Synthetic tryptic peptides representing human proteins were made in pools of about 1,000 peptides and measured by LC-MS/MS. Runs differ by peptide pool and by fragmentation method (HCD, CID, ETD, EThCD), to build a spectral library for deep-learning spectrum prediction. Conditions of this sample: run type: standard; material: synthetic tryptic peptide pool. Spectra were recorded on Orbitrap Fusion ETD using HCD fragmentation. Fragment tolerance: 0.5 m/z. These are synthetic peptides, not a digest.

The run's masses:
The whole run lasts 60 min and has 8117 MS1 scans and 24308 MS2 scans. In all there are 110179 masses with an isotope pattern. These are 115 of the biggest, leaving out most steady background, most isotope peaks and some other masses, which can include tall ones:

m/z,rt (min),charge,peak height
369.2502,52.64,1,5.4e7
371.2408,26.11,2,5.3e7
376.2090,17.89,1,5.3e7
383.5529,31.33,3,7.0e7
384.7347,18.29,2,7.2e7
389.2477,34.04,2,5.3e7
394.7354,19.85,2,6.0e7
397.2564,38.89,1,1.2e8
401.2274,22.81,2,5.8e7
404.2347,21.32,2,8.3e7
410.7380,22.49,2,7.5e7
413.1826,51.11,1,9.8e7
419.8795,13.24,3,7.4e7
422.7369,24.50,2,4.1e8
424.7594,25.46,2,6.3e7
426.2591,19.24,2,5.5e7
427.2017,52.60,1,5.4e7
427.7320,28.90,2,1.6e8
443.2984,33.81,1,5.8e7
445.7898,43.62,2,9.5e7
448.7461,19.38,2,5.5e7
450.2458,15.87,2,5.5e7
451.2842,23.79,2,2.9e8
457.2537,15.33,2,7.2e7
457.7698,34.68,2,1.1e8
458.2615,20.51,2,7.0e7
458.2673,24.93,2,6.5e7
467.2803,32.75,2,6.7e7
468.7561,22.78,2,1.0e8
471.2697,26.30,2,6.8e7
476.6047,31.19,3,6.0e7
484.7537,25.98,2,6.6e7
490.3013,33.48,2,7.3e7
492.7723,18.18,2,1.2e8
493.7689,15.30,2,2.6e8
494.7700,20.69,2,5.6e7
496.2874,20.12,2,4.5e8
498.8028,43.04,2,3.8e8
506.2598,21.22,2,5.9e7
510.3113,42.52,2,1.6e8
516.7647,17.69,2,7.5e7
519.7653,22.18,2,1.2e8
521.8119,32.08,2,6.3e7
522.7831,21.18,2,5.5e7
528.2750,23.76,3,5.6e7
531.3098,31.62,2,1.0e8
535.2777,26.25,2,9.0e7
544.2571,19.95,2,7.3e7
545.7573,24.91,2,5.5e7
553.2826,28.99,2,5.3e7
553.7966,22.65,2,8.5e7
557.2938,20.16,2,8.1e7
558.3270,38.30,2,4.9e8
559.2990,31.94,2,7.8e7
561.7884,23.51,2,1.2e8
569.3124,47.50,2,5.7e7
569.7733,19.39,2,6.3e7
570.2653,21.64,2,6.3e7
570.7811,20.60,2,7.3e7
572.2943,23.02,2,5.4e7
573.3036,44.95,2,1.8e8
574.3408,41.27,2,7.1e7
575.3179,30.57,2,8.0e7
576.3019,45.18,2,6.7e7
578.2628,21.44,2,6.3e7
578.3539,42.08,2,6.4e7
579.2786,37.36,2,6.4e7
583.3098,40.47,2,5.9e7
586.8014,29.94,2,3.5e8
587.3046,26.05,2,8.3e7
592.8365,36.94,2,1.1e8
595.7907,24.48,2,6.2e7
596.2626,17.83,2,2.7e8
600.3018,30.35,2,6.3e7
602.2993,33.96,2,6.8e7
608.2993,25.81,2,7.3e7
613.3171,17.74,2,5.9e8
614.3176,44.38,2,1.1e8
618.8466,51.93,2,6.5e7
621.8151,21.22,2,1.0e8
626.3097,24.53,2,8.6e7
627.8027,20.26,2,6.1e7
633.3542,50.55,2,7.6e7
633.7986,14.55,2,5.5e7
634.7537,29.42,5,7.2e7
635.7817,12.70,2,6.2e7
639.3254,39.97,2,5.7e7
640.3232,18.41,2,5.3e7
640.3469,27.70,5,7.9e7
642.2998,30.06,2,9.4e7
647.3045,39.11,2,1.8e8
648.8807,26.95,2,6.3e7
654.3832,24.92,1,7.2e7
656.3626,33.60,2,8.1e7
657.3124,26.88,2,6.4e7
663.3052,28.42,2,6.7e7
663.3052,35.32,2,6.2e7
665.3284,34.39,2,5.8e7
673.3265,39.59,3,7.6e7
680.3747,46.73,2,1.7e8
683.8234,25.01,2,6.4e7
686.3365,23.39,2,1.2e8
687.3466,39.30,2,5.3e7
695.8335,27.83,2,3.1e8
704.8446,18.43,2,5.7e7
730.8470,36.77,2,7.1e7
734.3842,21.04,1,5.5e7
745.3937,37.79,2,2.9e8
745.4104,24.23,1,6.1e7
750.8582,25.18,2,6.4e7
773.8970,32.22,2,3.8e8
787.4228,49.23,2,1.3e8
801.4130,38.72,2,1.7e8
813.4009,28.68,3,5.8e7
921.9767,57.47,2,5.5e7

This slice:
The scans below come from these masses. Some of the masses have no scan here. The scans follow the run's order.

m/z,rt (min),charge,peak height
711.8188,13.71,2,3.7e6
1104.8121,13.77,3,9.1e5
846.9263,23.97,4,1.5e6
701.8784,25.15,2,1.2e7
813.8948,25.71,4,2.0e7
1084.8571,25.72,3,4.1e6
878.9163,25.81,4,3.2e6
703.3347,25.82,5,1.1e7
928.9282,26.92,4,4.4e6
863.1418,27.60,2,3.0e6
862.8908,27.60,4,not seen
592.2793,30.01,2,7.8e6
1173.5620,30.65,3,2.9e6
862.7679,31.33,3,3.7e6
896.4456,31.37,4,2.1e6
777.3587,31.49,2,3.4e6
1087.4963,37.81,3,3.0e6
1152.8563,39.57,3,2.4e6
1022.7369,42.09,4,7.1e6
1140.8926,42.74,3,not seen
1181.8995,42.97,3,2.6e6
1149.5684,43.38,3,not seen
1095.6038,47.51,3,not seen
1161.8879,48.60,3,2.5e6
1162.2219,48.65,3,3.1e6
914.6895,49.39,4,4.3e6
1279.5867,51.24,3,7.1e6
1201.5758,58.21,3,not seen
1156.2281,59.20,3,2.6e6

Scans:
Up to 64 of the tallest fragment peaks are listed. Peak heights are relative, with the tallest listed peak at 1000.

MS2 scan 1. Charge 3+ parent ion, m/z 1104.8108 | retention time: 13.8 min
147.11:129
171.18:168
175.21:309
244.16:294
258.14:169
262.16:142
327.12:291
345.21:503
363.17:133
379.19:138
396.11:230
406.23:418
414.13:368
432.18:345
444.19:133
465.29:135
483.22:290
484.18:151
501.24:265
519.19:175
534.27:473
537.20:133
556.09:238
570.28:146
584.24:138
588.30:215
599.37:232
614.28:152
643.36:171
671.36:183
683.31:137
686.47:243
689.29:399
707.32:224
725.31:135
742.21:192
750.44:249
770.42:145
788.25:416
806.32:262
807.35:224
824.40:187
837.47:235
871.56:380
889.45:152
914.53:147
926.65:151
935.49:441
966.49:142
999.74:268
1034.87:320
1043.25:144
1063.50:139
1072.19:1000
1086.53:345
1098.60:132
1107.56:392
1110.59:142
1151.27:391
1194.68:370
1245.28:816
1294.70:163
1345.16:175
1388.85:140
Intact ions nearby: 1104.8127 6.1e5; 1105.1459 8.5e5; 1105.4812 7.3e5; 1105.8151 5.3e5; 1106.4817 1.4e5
Peptide: SSSTSSSTVTSSAGSEQQNQSSSGSESTDKGSSR (confidence 99%)
Fragment annotation: 147.11 [a2], 175.21 [y1], 244.16 [b3-H2O or y2-H2O], 262.16 [b3 or y2], 345.21 [b4-H2O], 363.17 [b4], 406.23 [y4], 432.18 [b5-H2O], 519.19 [b6-H2O], 534.27 [y5], 537.20 [b6], 556.09 [y11 2+], 599.37 [y12 2+], 686.47 [y14 2+], 707.32 [b8-H2O], 725.31 [b8], 750.44 [y7], 806.32 [b9-H2O], 824.40 [b9], 837.47 [y8], 871.56 [y17 2+], 935.49 [y18 2+], 966.49 [y9], 1072.19 [y21 2+], 1107.56 [y22 2+], 1110.59 [y11], 1151.27 [y23 2+], 1194.68 [y24 2+], 1245.28 [y25 2+], 1294.70 [y26 2+], 1345.16 [y27 2+], 1388.85 [y28 2+]

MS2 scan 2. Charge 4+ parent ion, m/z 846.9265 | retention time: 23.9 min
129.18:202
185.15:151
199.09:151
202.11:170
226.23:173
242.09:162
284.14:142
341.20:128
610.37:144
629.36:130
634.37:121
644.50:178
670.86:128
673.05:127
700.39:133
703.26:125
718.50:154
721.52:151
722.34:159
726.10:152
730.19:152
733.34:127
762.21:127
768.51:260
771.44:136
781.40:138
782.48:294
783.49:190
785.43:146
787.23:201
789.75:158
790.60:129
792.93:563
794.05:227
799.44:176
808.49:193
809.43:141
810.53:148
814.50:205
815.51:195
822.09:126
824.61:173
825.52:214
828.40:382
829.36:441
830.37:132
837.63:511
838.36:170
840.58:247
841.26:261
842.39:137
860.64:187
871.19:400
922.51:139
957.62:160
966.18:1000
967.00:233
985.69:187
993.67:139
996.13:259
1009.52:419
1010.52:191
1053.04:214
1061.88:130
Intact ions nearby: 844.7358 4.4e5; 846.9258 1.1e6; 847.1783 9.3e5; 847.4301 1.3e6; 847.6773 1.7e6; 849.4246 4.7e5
Peptide: SNPTPKPTVSPSSSSPNALVAQGSHSSTNSPVHK (confidence 99%)
Fragment annotation: 129.18 [y1-H2O], 185.15 [b2-NH3], 202.11 [b2], 284.14 [y2], 341.20 [y6 2+], 722.34 [b7], 768.51 [y15 2+], 782.48 [y7], 783.49 [y7 isotope], 792.93 [y24 3+], 922.51 [b9], 966.18 [y19 2+], 1009.52 [b10 or y20 2+], 1053.04 [y21 2+]

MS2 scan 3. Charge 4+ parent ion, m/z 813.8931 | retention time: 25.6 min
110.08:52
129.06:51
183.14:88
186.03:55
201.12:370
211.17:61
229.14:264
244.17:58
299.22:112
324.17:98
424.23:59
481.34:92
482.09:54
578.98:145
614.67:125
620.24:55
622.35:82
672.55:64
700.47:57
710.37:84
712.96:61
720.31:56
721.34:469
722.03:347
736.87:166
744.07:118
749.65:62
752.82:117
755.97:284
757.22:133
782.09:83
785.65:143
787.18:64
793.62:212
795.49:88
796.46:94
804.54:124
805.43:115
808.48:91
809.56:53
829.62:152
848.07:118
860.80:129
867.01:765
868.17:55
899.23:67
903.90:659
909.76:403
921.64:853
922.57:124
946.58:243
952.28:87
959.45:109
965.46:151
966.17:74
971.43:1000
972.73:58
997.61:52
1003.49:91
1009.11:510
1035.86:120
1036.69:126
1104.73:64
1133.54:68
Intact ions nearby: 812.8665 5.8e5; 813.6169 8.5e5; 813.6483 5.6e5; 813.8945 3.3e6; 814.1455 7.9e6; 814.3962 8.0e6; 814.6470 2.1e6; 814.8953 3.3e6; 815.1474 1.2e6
Peptide: EVLGQQGYIGHGGDPSSEPTSPASTPSTRSPR (confidence 99%)
Fragment annotation: 110.08 [Imm-H], 201.12 [a2], 211.17 [b2-H2O], 229.14 [b2], 324.17 [b3-H2O], 578.98 [y11 2+], 614.67 [y18 3+], 620.24 [b12 2+], 622.35 [y12 2+], 721.34 [y14 2+], 736.87 [y22 3+], 755.97 [y23 3+], 793.62 [y24 3+], 829.62 [y16 2+], 848.07 [y25 3+], 867.01 [y26 3+], 909.76 [y27 3+], 921.64 [y18 2+], 952.28 [y28 3+], 971.43 [y29 3+ or b9-NH3], 1009.11 [y30 3+], 1035.86 [y21 2+ or y31-H2O 3+], 1104.73 [y22 2+]

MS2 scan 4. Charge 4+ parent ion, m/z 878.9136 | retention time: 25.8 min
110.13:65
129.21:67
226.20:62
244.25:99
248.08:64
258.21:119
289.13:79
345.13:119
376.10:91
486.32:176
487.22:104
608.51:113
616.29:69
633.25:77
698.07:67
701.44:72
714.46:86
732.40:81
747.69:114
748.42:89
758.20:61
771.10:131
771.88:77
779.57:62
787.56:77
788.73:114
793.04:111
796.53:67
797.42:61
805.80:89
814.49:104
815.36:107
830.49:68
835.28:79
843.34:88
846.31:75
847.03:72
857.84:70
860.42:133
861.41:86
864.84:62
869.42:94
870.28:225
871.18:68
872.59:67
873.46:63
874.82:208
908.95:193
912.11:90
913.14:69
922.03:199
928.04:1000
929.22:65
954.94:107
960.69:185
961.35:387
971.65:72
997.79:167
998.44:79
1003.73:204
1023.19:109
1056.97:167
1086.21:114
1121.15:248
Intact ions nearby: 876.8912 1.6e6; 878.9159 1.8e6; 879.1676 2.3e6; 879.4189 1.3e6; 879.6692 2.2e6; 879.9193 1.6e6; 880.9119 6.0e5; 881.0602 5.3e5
Peptide: SGLSC[+57.0215]QVGSATSHPVSC[+57.0215]QEPIDEDQRISPKDK (confidence 99%)
Fragment annotation: 110.13 [Imm-H], 258.21 [b3], 345.13 [b4], 486.32 [y8 2+], 608.51 [y10 2+], 616.29 [b6-NH3], 633.25 [b6], 732.40 [b7], 747.69 [y19 3+], 771.10 [y13 2+], 835.28 [y14 2+], 843.34 [y7], 908.95 [y24 3+], 928.04 [y25 3+], 971.65 [y8], 1003.73 [y27 3+ or b28-H2O 3+], 1023.19 [y17 2+], 1056.97 [y28 3+], 1121.15 [y19 2+]

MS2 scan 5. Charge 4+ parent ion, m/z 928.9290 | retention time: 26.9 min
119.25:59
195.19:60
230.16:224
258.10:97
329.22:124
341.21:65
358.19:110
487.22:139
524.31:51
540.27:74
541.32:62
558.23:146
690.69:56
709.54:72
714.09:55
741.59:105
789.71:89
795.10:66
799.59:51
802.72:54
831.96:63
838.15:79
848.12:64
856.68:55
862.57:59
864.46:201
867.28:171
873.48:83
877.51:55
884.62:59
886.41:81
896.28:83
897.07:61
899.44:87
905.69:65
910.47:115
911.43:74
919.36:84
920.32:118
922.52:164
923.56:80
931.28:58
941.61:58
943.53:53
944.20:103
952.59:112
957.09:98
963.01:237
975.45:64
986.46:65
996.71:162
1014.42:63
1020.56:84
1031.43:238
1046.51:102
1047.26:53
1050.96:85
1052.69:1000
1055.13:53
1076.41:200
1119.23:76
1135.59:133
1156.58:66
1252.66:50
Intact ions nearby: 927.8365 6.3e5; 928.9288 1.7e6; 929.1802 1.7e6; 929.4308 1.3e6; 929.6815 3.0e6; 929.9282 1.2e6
Peptide: TQQEAPATGPDLPHPGPDGHLDTHSGLSSNSSM[+15.9949]TTR (confidence 99%)
Fragment annotation: 230.16 [b2], 258.10 [y2-H2O], 341.21 [b3-NH3], 358.19 [b3], 487.22 [b4], 524.31 [y4], 540.27 [b5-H2O], 558.23 [b5], 741.59 [y14 2+], 848.12 [b17 2+], 873.48 [y25 3+], 899.44 [y8], 952.59 [y18 2+], 963.01 [y28 3+], 986.46 [y9], 996.71 [y29 3+], 1052.69 [y31 3+], 1076.41 [y32 3+], 1135.59 [y22 2+], 1156.58 [y11], 1252.66 [y24 2+]

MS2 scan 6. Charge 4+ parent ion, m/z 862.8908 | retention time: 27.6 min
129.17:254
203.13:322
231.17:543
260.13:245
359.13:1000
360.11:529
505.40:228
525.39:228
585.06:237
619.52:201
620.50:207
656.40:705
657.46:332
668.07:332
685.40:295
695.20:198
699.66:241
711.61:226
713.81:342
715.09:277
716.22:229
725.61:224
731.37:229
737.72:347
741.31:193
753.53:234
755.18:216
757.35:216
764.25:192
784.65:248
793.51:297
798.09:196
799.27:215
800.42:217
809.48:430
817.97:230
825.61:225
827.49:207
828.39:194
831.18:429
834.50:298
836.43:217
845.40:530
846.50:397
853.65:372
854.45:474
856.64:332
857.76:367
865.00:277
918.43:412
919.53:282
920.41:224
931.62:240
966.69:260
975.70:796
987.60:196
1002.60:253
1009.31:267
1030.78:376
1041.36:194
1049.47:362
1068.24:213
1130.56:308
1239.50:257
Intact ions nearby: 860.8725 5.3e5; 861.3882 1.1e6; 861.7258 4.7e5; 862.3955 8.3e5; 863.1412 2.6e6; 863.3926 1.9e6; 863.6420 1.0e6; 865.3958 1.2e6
Peptide: TEEPTVHSSEAAIM[+15.9949]NNSQGDGEHFAHPPSEVK (confidence 99%)
Fragment annotation: 129.17 [y1-H2O], 203.13 [a2], 231.17 [b2], 585.06 [b11 2+], 620.50 [b12 2+], 656.40 [y6], 725.61 [y13 2+], 737.72 [y20 3+], 793.51 [y7], 817.97 [y15 2+], 918.43 [y17 2+], 966.69 [y18-H2O 2+], 975.70 [y18 2+], 1030.78 [y29 3+], 1239.50 [b12]

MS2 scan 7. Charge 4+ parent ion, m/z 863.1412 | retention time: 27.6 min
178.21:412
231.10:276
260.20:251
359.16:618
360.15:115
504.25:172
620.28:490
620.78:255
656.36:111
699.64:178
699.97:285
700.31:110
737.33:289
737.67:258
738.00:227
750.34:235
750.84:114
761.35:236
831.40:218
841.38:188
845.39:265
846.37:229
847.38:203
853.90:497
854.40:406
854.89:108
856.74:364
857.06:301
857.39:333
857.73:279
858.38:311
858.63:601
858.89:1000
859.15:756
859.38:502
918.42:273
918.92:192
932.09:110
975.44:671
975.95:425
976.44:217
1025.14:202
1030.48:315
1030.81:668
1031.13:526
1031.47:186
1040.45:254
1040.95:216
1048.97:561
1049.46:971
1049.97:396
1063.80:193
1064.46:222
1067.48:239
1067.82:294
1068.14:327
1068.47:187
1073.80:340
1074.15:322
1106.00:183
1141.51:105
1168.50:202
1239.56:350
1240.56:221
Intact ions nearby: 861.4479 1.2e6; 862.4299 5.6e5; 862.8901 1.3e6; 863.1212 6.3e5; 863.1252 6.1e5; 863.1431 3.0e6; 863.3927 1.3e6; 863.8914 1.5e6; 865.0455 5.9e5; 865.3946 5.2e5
Peptide: TEEPTVHSSEAAIM[+15.9949]NNSQGDGEHFAHPPSEVK via the M+1 peak (confidence 55%); else TEEPTVHSSEAAIM[+15.9949]N[+0.9840]NSQGDGEHFAHPPSEVK (confidence 20%); else TEEPTVHSSEAAIM[+15.9949]NN[+0.9840]SQGDGEHFAHPPSEVK (confidence 10%)
Either deamidation, or the instrument picked a heavier isotope.
Fragment annotation (first sequence): 231.10 [b2], 620.28 [b12 2+], 656.36 [y6], 699.97 [y19 3+], 737.67 [y20 3+], 750.34 [b14 2+], 761.35 [y21 3+], 857.06 [y24 3+], 858.63 [prec-H2O 4+], 918.42 [y17 2+], 975.44 [y18 2+], 1030.81 [y29 3+], 1048.97 [y19 2+], 1073.80 [y30 3+], 1106.00 [y20 2+], 1141.51 [y21 2+], 1168.50 [b11], 1239.56 [b12], 1240.56 [b12 isotope]

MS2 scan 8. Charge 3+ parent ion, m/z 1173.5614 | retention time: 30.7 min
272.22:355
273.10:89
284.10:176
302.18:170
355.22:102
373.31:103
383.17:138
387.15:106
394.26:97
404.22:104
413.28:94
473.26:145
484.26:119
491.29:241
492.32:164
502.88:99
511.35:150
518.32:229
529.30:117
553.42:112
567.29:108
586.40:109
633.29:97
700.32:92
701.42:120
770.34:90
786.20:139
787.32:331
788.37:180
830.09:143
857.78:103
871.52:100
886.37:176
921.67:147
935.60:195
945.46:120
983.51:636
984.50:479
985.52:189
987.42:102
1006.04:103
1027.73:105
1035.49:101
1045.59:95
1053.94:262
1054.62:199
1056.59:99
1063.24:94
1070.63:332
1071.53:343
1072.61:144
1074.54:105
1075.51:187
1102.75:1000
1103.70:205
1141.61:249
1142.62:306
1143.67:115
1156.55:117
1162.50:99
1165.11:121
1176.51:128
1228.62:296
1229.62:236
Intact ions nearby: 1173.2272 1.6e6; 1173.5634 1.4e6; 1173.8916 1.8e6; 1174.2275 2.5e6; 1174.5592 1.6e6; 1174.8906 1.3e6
Peptide: unassigned

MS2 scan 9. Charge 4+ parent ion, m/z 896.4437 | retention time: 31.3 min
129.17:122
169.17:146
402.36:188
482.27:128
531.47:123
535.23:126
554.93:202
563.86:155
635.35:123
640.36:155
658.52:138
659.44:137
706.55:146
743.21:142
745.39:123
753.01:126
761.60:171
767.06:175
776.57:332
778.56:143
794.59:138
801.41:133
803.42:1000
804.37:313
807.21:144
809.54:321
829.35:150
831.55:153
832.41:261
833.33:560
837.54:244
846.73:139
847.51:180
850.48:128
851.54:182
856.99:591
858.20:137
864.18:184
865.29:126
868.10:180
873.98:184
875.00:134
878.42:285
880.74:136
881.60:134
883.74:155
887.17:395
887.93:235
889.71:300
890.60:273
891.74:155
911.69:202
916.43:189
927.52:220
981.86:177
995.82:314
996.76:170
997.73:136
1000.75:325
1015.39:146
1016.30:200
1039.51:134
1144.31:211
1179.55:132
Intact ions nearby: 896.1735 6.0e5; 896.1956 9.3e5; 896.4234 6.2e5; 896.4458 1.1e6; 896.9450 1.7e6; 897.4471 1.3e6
Peptide: GADHTASASLQSVAGTEPGRHPQAVAAVLPAGGC[+57.0215]GER (confidence 99%)
Fragment annotation: 129.17 [b2], 402.36 [y8 2+], 482.27 [b5], 535.23 [b6-H2O], 563.86 [b12 2+], 635.35 [y6], 640.36 [b7], 753.01 [b23 3+], 776.57 [b24 3+], 803.42 [y8], 804.37 [y8 isotope], 809.54 [b25 3+], 833.33 [b26 3+], 856.99 [b27 3+], 916.43 [y9], 1000.75 [y20 2+], 1015.39 [y10], 1016.30 [b21 2+], 1039.51 [b11], 1144.31 [y23 2+], 1179.55 [y24 2+]

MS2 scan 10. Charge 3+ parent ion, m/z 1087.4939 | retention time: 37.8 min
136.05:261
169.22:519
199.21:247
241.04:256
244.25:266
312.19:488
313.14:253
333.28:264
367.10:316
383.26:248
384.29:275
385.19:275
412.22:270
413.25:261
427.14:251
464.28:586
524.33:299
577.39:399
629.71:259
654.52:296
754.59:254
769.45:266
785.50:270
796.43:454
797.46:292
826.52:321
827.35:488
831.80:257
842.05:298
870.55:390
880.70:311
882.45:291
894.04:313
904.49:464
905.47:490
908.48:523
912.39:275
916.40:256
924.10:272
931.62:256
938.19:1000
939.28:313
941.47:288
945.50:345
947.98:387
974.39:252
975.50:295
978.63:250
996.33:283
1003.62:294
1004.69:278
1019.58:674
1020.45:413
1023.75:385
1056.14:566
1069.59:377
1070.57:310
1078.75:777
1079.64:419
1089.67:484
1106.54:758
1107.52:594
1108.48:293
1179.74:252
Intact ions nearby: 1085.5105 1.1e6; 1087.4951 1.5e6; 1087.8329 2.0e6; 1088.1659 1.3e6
Peptide: EEGN[+0.9840]PVASLGHSEAETPVDAYSN[+0.9840]GQAALMGEK (confidence 80%)
Fragment annotation: 136.05 [Imm-Y], 241.04 [b2-H2O], 333.28 [y3], 464.28 [y4], 577.39 [y5], 785.50 [b8], 796.43 [b16-H2O 2+], 826.52 [y16 2+], 904.49 [y9], 941.47 [y18 2+], 1019.58 [y10], 1020.45 [y10 isotope], 1106.54 [y11], 1107.52 [y11 isotope]

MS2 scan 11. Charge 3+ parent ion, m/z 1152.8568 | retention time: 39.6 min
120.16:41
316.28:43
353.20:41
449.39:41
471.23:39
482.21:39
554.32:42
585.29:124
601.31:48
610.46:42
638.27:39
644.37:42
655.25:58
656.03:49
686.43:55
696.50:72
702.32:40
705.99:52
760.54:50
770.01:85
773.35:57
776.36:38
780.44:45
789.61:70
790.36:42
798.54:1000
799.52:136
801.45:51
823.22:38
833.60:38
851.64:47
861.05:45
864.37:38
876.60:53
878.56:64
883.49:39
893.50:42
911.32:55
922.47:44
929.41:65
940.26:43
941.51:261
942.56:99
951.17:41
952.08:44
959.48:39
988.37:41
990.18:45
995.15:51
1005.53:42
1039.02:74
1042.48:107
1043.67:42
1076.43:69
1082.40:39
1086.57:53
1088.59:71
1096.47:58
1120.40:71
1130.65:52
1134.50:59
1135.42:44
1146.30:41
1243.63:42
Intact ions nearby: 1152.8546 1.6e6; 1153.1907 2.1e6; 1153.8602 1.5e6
Peptide: SLSC[+57.0215]SHEQFSFVEYC[+57.0215]PPSANSTPASTPELAR (confidence 90%)
Fragment annotation: 120.16 [Imm-F], 585.29 [y5], 686.43 [y6], 770.01 [b13 2+], 798.54 [y16 2+], 801.45 [b7], 878.56 [y17 2+], 911.32 [b8-H2O], 929.41 [b8], 941.51 [y9], 942.56 [y9 isotope], 1042.48 [y10], 1043.67 [y10 isotope], 1076.43 [b9], 1243.63 [y12]

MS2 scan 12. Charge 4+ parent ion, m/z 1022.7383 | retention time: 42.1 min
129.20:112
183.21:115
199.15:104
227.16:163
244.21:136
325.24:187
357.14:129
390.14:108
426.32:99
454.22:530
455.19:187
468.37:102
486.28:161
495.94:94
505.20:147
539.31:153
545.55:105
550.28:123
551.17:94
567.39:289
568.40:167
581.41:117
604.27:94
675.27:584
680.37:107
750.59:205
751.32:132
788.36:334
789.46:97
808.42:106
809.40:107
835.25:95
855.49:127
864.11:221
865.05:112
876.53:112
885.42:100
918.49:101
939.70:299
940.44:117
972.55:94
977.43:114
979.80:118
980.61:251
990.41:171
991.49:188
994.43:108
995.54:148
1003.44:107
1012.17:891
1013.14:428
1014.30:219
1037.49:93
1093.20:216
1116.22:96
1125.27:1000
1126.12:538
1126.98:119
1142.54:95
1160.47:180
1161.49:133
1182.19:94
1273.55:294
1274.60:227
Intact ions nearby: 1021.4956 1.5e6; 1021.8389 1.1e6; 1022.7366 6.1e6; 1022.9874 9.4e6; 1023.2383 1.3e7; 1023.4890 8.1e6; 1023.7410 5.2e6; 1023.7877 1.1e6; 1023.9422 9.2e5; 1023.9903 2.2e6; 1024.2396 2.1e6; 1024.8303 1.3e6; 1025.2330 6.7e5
Peptide: EDKLPYEDVAIPLNELPEPEQDNGGTTESVKEQEM[+15.9949]K (confidence 90%)
Fragment annotation: 454.22 [y7 2+], 486.28 [b4], 495.94 [b8 2+], 545.55 [b9 2+], 675.27 [y18 3+], 680.37 [y5], 750.59 [y20 3+], 788.36 [y21 3+], 808.42 [y6], 864.11 [b15 2+], 977.43 [y8-NH3], 990.41 [b8], 994.43 [y8], 1012.17 [y18 2+], 1125.27 [y20 2+], 1142.54 [b10-H2O], 1160.47 [b10], 1161.49 [b10 isotope], 1273.55 [b11], 1274.60 [b11 isotope]

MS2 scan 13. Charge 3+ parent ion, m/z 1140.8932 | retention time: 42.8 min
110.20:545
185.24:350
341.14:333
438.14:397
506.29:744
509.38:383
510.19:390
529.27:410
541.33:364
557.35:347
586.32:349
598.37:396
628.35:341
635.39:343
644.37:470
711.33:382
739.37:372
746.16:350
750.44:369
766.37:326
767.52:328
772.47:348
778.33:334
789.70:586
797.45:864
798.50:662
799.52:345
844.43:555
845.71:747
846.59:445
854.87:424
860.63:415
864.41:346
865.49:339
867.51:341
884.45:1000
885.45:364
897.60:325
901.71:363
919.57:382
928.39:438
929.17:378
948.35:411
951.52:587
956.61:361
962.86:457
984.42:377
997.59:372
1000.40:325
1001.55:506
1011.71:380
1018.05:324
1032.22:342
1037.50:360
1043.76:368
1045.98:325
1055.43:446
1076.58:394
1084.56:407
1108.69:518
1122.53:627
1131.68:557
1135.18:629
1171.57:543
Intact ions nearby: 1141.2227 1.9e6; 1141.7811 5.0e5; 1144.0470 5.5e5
Peptide: NSFAHSLSPTLEHSSLFSGSYSSLSPNPLNSR (confidence 99%)
Fragment annotation: 110.20 [Imm-H], 586.32 [y5], 644.37 [b6], 711.33 [b13 2+ or y13 2+], 797.45 [y7], 844.43 [b8], 854.87 [b16 2+], 884.45 [y8], 885.45 [y8 isotope], 928.39 [b17 2+], 997.59 [y9], 1000.40 [y19 2+ or b19 2+], 1084.56 [y10], 1135.18 [prec-H2O 3+], 1171.57 [y11]

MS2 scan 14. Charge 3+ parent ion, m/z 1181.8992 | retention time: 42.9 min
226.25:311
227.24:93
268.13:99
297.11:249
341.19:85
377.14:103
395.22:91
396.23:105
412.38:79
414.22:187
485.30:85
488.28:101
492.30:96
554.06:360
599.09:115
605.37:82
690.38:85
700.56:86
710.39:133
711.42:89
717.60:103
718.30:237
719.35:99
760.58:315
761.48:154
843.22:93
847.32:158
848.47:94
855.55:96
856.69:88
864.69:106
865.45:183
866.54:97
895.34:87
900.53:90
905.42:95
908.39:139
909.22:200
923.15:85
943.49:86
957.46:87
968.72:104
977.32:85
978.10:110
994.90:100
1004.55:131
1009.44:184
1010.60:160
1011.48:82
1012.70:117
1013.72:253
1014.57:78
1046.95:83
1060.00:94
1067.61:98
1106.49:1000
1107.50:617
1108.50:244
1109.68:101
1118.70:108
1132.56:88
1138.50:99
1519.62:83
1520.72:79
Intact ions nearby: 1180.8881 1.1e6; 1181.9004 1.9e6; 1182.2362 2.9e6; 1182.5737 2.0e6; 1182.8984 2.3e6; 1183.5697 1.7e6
Peptide: LGSHPLLFSGEVDC[+57.0215]TDPQAPSTQPPTC[+57.0215]YVELK (confidence 90%)
Fragment annotation: 377.14 [b4-H2O], 395.22 [b4], 488.28 [y4], 492.30 [b5], 554.06 [y9 2+], 605.37 [b6], 690.38 [a7], 718.30 [b7], 719.35 [b7 isotope], 760.58 [y13 2+], 865.45 [b8], 866.54 [b8 isotope], 895.34 [y7-NH3], 908.39 [y16 2+], 977.32 [b18 2+], 1009.44 [y8], 1106.49 [y9], 1107.50 [y9 isotope], 1138.50 [b11], 1519.62 [y13 or b28-H2O 2+]

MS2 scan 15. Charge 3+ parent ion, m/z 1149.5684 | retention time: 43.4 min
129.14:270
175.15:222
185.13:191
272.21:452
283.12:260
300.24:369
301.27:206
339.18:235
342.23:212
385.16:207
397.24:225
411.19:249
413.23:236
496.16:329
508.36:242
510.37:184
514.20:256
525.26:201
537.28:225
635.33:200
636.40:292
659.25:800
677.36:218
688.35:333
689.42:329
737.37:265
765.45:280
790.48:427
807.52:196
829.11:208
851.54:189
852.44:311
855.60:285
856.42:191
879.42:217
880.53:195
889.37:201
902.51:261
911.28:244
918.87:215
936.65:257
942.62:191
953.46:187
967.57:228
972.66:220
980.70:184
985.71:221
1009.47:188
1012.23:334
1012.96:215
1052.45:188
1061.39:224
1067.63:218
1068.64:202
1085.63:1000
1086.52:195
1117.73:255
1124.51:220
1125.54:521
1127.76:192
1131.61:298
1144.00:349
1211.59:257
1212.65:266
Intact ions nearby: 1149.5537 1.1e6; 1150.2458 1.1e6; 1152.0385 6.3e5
Peptide: no peptide assigned

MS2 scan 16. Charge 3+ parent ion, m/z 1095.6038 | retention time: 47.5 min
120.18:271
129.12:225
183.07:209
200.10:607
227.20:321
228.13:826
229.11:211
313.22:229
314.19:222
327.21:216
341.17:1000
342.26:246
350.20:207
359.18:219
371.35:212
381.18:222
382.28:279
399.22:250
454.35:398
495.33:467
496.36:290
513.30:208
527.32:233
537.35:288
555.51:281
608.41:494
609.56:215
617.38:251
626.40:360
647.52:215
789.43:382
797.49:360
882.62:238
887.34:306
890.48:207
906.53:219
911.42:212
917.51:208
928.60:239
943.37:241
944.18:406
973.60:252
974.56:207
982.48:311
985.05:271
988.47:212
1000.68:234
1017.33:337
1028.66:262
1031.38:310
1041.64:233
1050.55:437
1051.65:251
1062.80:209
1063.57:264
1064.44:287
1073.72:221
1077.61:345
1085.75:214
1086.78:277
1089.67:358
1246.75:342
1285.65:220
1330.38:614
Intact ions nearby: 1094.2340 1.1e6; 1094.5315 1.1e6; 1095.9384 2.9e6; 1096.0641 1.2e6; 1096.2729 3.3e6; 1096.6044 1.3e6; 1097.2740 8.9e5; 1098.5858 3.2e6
Peptide: NILLTAPESSILM[+15.9949]PESVVKPVPAPQAVQPSR (confidence 90%)
Fragment annotation: 200.10 [a2], 228.13 [b2], 313.22 [a3], 341.17 [b3], 359.18 [y3], 454.35 [b4], 527.32 [a5], 537.35 [b5-H2O], 608.41 [b6-H2O], 609.56 [b6-H2O isotope], 626.40 [b6], 882.62 [y8], 887.34 [y25 3+], 906.53 [b17 2+], 982.48 [y28 3+], 1017.33 [y19 2+], 1050.55 [y10], 1051.65 [y10 isotope], 1073.72 [y20 2+], 1089.67 [prec-H2O 3+], 1246.75 [y12], 1330.38 [y25 2+]

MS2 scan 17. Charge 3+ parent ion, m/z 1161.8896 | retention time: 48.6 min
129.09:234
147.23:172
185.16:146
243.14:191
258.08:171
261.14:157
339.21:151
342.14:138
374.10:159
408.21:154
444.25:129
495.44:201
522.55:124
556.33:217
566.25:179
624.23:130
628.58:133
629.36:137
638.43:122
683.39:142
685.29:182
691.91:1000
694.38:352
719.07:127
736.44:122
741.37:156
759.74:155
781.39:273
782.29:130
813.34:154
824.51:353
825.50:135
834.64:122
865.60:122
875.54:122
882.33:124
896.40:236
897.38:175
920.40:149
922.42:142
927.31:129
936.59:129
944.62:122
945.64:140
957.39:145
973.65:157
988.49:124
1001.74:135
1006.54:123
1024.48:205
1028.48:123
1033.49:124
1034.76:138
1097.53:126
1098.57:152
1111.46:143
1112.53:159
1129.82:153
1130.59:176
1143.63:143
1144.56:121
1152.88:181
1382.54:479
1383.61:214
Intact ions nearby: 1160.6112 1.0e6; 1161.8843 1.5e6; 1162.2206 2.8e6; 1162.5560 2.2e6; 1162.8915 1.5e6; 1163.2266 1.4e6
Peptide: EQPLKGEIESYLMELQGGVPSSSQDSQASSSSK (confidence 99%)
Fragment annotation: 129.09 [y1-H2O], 147.23 [y1], 258.08 [b2], 408.21 [y4], 556.33 [b10 2+ or y11 2+], 566.25 [y6], 691.91 [y14 2+], 694.38 [y7], 741.37 [y15 2+], 781.39 [y8], 782.29 [y8 isotope], 824.51 [b14 2+], 896.40 [y9], 973.65 [b17 2+], 1024.48 [y10], 1111.46 [y11], 1143.63 [b21 2+], 1382.54 [y14], 1383.61 [y14 isotope]

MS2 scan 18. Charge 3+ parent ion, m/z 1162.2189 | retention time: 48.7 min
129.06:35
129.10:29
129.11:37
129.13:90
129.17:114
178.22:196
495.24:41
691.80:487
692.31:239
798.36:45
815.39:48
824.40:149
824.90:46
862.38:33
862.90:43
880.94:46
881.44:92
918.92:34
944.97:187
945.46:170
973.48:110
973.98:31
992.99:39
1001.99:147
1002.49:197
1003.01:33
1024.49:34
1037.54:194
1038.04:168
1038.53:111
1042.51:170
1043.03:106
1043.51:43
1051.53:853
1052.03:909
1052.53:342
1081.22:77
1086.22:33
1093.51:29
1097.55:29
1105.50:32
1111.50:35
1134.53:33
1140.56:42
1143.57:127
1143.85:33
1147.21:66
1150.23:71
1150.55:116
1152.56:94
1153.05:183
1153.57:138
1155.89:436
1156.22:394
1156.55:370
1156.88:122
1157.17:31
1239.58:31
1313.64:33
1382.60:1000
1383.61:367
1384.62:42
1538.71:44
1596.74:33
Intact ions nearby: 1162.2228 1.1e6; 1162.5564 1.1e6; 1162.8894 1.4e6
Peptide: EQPLKGEIESYLMELQGGVPSSSQDSQASSSSK via the M+1 peak (confidence 65%); else EQ[+0.9840]PLKGEIESYLMELQGGVPSSSQDSQASSSSK (confidence 15%)
Fragment annotation (first sequence): 129.17 [y1-H2O], 178.22 [b3 2+], 495.24 [y5], 691.80 [y14 2+], 798.36 [y17 2+], 824.40 [b14 2+], 862.38 [y18 2+], 880.94 [b15 2+], 918.92 [y19 2+], 944.97 [b16 2+], 973.48 [b17 2+], 992.99 [b18-H2O 2+], 1002.49 [b18 2+], 1038.04 [y30-H2O 3+], 1042.51 [b19-H2O 2+], 1051.53 [b19 2+], 1105.50 [y22 2+], 1134.53 [b21-H2O 2+], 1143.57 [b21 2+], 1155.89 [prec-H2O 3+], 1382.60 [y14], 1383.61 [y14 isotope]

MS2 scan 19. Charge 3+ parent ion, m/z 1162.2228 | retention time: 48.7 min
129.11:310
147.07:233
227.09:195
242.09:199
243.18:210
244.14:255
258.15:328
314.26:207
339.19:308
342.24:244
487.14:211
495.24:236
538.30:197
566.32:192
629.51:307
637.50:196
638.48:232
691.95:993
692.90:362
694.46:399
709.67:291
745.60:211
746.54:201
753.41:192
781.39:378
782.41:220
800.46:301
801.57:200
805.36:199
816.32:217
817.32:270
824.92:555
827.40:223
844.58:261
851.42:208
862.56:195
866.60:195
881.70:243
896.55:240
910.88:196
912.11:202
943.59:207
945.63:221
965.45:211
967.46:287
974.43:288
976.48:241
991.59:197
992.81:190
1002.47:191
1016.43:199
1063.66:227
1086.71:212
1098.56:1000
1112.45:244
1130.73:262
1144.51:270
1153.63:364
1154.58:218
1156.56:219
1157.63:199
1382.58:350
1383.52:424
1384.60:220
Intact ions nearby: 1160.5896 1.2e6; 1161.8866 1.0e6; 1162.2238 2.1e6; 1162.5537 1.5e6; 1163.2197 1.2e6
Peptide: EQPLKGEIESYLMELQGGVPSSSQDSQASSSSK via the M+1 peak (confidence 55%); else EQ[+0.9840]PLKGEIESYLMELQGGVPSSSQDSQASSSSK (confidence 15%); else EQPLKGEIESYLMELQGGVPSSSQ[+0.9840]DSQASSSSK (confidence 10%)
Fragment annotation (first sequence): 129.11 [y1-H2O], 147.07 [y1], 258.15 [b2], 495.24 [y5], 566.32 [y6], 691.95 [y14 2+], 694.46 [y7], 781.39 [y8], 862.56 [y18 2+], 896.55 [y9], 1002.47 [b18 2+], 1382.58 [y14]

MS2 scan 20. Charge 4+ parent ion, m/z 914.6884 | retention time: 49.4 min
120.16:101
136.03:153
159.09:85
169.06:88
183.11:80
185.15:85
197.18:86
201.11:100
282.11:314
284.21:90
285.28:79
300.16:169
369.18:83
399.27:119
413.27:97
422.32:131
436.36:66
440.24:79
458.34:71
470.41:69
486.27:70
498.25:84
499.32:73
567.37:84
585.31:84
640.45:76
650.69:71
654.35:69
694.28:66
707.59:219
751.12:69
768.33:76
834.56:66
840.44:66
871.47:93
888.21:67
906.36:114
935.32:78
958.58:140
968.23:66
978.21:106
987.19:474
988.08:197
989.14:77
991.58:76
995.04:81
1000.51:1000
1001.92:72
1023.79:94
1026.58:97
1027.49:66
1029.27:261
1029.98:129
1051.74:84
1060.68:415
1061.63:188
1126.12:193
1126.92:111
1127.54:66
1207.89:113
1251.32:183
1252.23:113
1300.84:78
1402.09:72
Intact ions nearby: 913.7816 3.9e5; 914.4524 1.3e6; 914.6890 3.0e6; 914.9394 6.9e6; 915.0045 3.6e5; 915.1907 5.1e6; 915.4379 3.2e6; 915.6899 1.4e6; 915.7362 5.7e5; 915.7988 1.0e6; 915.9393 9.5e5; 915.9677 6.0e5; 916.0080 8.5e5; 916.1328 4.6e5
Peptide: ISVLSASPVSDVSYMFGSSQSLLHSSNSSHQSSSR (confidence 99%)
Fragment annotation: 120.16 [Imm-F], 136.03 [Imm-Y], 183.11 [b2-H2O], 201.11 [b2], 282.11 [b3-H2O], 300.16 [b3], 413.27 [b4], 436.36 [y4], 640.45 [b7-H2O], 650.69 [y12 2+], 707.59 [y20 3+ or y13 2+], 751.12 [y21 3+], 834.56 [y23 3+], 958.58 [y18 2+], 987.19 [y19 2+], 1000.51 [y28 3+], 1029.27 [y29 3+], 1060.68 [y20 2+], 1126.12 [y21 2+], 1127.54 [a12], 1207.89 [y22 2+], 1251.32 [y23 2+], 1402.09 [y26 2+]

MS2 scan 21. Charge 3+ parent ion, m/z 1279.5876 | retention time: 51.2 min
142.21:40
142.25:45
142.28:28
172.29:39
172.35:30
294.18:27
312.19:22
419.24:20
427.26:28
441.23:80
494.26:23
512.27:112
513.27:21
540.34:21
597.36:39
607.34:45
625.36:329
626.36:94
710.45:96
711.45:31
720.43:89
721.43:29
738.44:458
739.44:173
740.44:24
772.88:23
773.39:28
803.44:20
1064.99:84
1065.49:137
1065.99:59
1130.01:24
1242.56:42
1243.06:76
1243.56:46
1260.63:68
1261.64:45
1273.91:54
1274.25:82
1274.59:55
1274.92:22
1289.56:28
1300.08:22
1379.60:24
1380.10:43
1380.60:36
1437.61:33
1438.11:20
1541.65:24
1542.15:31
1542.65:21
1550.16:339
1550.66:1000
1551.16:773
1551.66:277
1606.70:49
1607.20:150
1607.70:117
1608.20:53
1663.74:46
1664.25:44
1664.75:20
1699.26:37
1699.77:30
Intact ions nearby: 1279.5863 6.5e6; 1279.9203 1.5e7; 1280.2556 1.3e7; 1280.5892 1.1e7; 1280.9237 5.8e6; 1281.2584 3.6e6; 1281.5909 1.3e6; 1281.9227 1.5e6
Peptide: PGTYGMLSSLTEEHDSIEEEEEEEEDGEKPKRR via the M+1 peak (confidence 35%)
Fragment annotation: 419.24 [b4], 441.23 [y3-H2O], 607.34 [b6], 720.43 [b7], 721.43 [b7 isotope], 1243.56 [y10], 1300.08 [y21 2+], 1550.16 [y26-H2O 2+ or y26-NH3 2+], 1607.20 [y27-NH3 2+]

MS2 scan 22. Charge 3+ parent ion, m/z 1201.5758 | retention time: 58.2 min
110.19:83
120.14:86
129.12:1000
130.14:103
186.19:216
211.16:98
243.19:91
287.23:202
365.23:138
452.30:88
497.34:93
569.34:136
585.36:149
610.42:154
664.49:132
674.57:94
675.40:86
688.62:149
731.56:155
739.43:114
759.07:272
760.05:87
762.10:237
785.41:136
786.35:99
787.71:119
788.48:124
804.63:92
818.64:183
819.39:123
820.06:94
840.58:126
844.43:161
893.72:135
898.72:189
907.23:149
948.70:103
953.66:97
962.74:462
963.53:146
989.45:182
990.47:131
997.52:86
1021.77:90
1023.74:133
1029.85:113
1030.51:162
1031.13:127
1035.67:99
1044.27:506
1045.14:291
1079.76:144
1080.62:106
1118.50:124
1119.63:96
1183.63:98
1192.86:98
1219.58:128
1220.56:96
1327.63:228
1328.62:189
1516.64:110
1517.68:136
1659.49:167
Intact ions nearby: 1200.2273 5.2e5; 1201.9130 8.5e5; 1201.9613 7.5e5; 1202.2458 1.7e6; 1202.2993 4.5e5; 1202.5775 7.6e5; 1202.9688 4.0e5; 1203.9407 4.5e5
Peptide: TGKPLLEEEIQHFLC[+57.0215]QYPEATEGFSEGFFAK (confidence 99%)
Fragment annotation: 120.14 [Imm-F], 129.12 [y1-H2O], 287.23 [b3], 365.23 [y3], 497.34 [b5], 569.34 [y5], 610.42 [b6], 688.62 [b12 2+], 739.43 [b7], 759.07 [y14 2+], 762.10 [b13 2+], 785.41 [y7], 818.64 [b14 2+], 840.58 [y15 2+], 898.72 [b15 2+], 953.66 [b16-H2O 2+], 962.74 [b16 2+], 989.45 [y9], 990.47 [y9 isotope], 997.52 [b9], 1044.27 [b17 2+], 1118.50 [y10], 1119.63 [y10 isotope], 1192.86 [b20 2+], 1219.58 [y11], 1220.56 [y11 isotope], 1327.63 [b23-NH3 2+ or b23-H2O 2+], 1516.64 [y14], 1517.68 [b26 2+]

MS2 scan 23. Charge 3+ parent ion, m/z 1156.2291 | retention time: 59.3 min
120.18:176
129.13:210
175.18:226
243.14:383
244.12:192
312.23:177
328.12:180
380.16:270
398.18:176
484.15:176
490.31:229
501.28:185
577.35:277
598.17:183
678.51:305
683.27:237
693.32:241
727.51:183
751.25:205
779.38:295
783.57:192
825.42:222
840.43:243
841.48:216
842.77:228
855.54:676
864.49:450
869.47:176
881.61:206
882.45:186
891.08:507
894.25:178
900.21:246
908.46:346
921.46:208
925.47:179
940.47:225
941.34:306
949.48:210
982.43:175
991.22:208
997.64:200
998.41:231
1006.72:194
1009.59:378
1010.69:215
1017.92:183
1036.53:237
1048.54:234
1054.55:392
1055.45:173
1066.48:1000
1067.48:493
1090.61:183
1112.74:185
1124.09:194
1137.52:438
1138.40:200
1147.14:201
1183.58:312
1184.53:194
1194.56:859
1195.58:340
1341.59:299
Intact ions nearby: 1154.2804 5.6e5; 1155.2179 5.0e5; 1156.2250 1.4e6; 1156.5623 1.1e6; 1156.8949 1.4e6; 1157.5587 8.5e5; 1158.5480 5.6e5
Peptide: HNQPSEFTIESLENTAVDLFGAGTETTSTTLR (confidence 99%)
Fragment annotation: 120.18 [Imm-F], 175.18 [y1], 380.16 [b3], 490.31 [y4], 577.35 [y5], 678.51 [y6], 693.32 [b6], 779.38 [y7], 840.43 [b7], 864.49 [b15 2+], 891.08 [b16-H2O 2+], 900.21 [b16 2+], 908.46 [y8], 921.46 [y18 2+], 940.47 [b17-H2O 2+], 941.34 [b8], 949.48 [b17 2+], 1009.59 [y9], 1010.69 [y9 isotope], 1036.53 [b9-H2O], 1048.54 [y10-H2O], 1054.55 [b9], 1055.45 [b9 isotope], 1066.48 [y10], 1067.48 [y10 isotope], 1137.52 [y11], 1138.40 [y11 isotope], 1183.58 [b10], 1184.53 [b10 isotope], 1194.56 [y12], 1195.58 [y12 isotope], 1341.59 [y13]

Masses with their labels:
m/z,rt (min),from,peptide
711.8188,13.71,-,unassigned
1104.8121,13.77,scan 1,SSSTSSSTVTSSAGSEQQNQSSSGSESTDKGSSR
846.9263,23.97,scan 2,SNPTPKPTVSPSSSSPNALVAQGSHSSTNSPVHK
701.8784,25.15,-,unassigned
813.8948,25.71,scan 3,EVLGQQGYIGHGGDPSSEPTSPASTPSTRSPR
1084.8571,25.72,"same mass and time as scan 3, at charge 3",EVLGQQGYIGHGGDPSSEPTSPASTPSTRSPR
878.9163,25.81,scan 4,SGLSC[+57.0215]QVGSATSHPVSC[+57.0215]QEPIDEDQRISPKDK
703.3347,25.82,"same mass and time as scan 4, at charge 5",SGLSC[+57.0215]QVGSATSHPVSC[+57.0215]QEPIDEDQRISPKDK
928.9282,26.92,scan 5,TQQEAPATGPDLPHPGPDGHLDTHSGLSSNSSM[+15.9949]TTR
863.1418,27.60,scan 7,TEEPTVHSSEAAIM[+15.9949]NNSQGDGEHFAHPPSEVK via the M+1 peak (uncertain)
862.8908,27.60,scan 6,TEEPTVHSSEAAIM[+15.9949]NNSQGDGEHFAHPPSEVK
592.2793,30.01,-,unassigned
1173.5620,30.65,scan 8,unassigned
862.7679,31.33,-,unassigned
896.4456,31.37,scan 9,GADHTASASLQSVAGTEPGRHPQAVAAVLPAGGC[+57.0215]GER
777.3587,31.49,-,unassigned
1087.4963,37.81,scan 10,EEGN[+0.9840]PVASLGHSEAETPVDAYSN[+0.9840]GQAALMGEK (uncertain)
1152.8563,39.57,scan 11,SLSC[+57.0215]SHEQFSFVEYC[+57.0215]PPSANSTPASTPELAR
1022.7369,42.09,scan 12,EDKLPYEDVAIPLNELPEPEQDNGGTTESVKEQEM[+15.9949]K
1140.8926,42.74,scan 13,NSFAHSLSPTLEHSSLFSGSYSSLSPNPLNSR
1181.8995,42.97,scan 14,LGSHPLLFSGEVDC[+57.0215]TDPQAPSTQPPTC[+57.0215]YVELK
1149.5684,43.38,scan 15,unassigned
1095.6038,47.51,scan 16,NILLTAPESSILM[+15.9949]PESVVKPVPAPQAVQPSR
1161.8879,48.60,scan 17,EQPLKGEIESYLMELQGGVPSSSQDSQASSSSK
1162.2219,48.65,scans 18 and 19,EQPLKGEIESYLMELQGGVPSSSQDSQASSSSK via the M+1 peak (uncertain)
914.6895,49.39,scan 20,ISVLSASPVSDVSYMFGSSQSLLHSSNSSHQSSSR
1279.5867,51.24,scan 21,PGTYGMLSSLTEEHDSIEEEEEEEEDGEKPKRR via the M+1 peak (only a guess)
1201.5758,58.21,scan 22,TGKPLLEEEIQHFLC[+57.0215]QYPEATEGFSEGFFAK
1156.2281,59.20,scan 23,HNQPSEFTIESLENTAVDLFGAGTETTSTTLR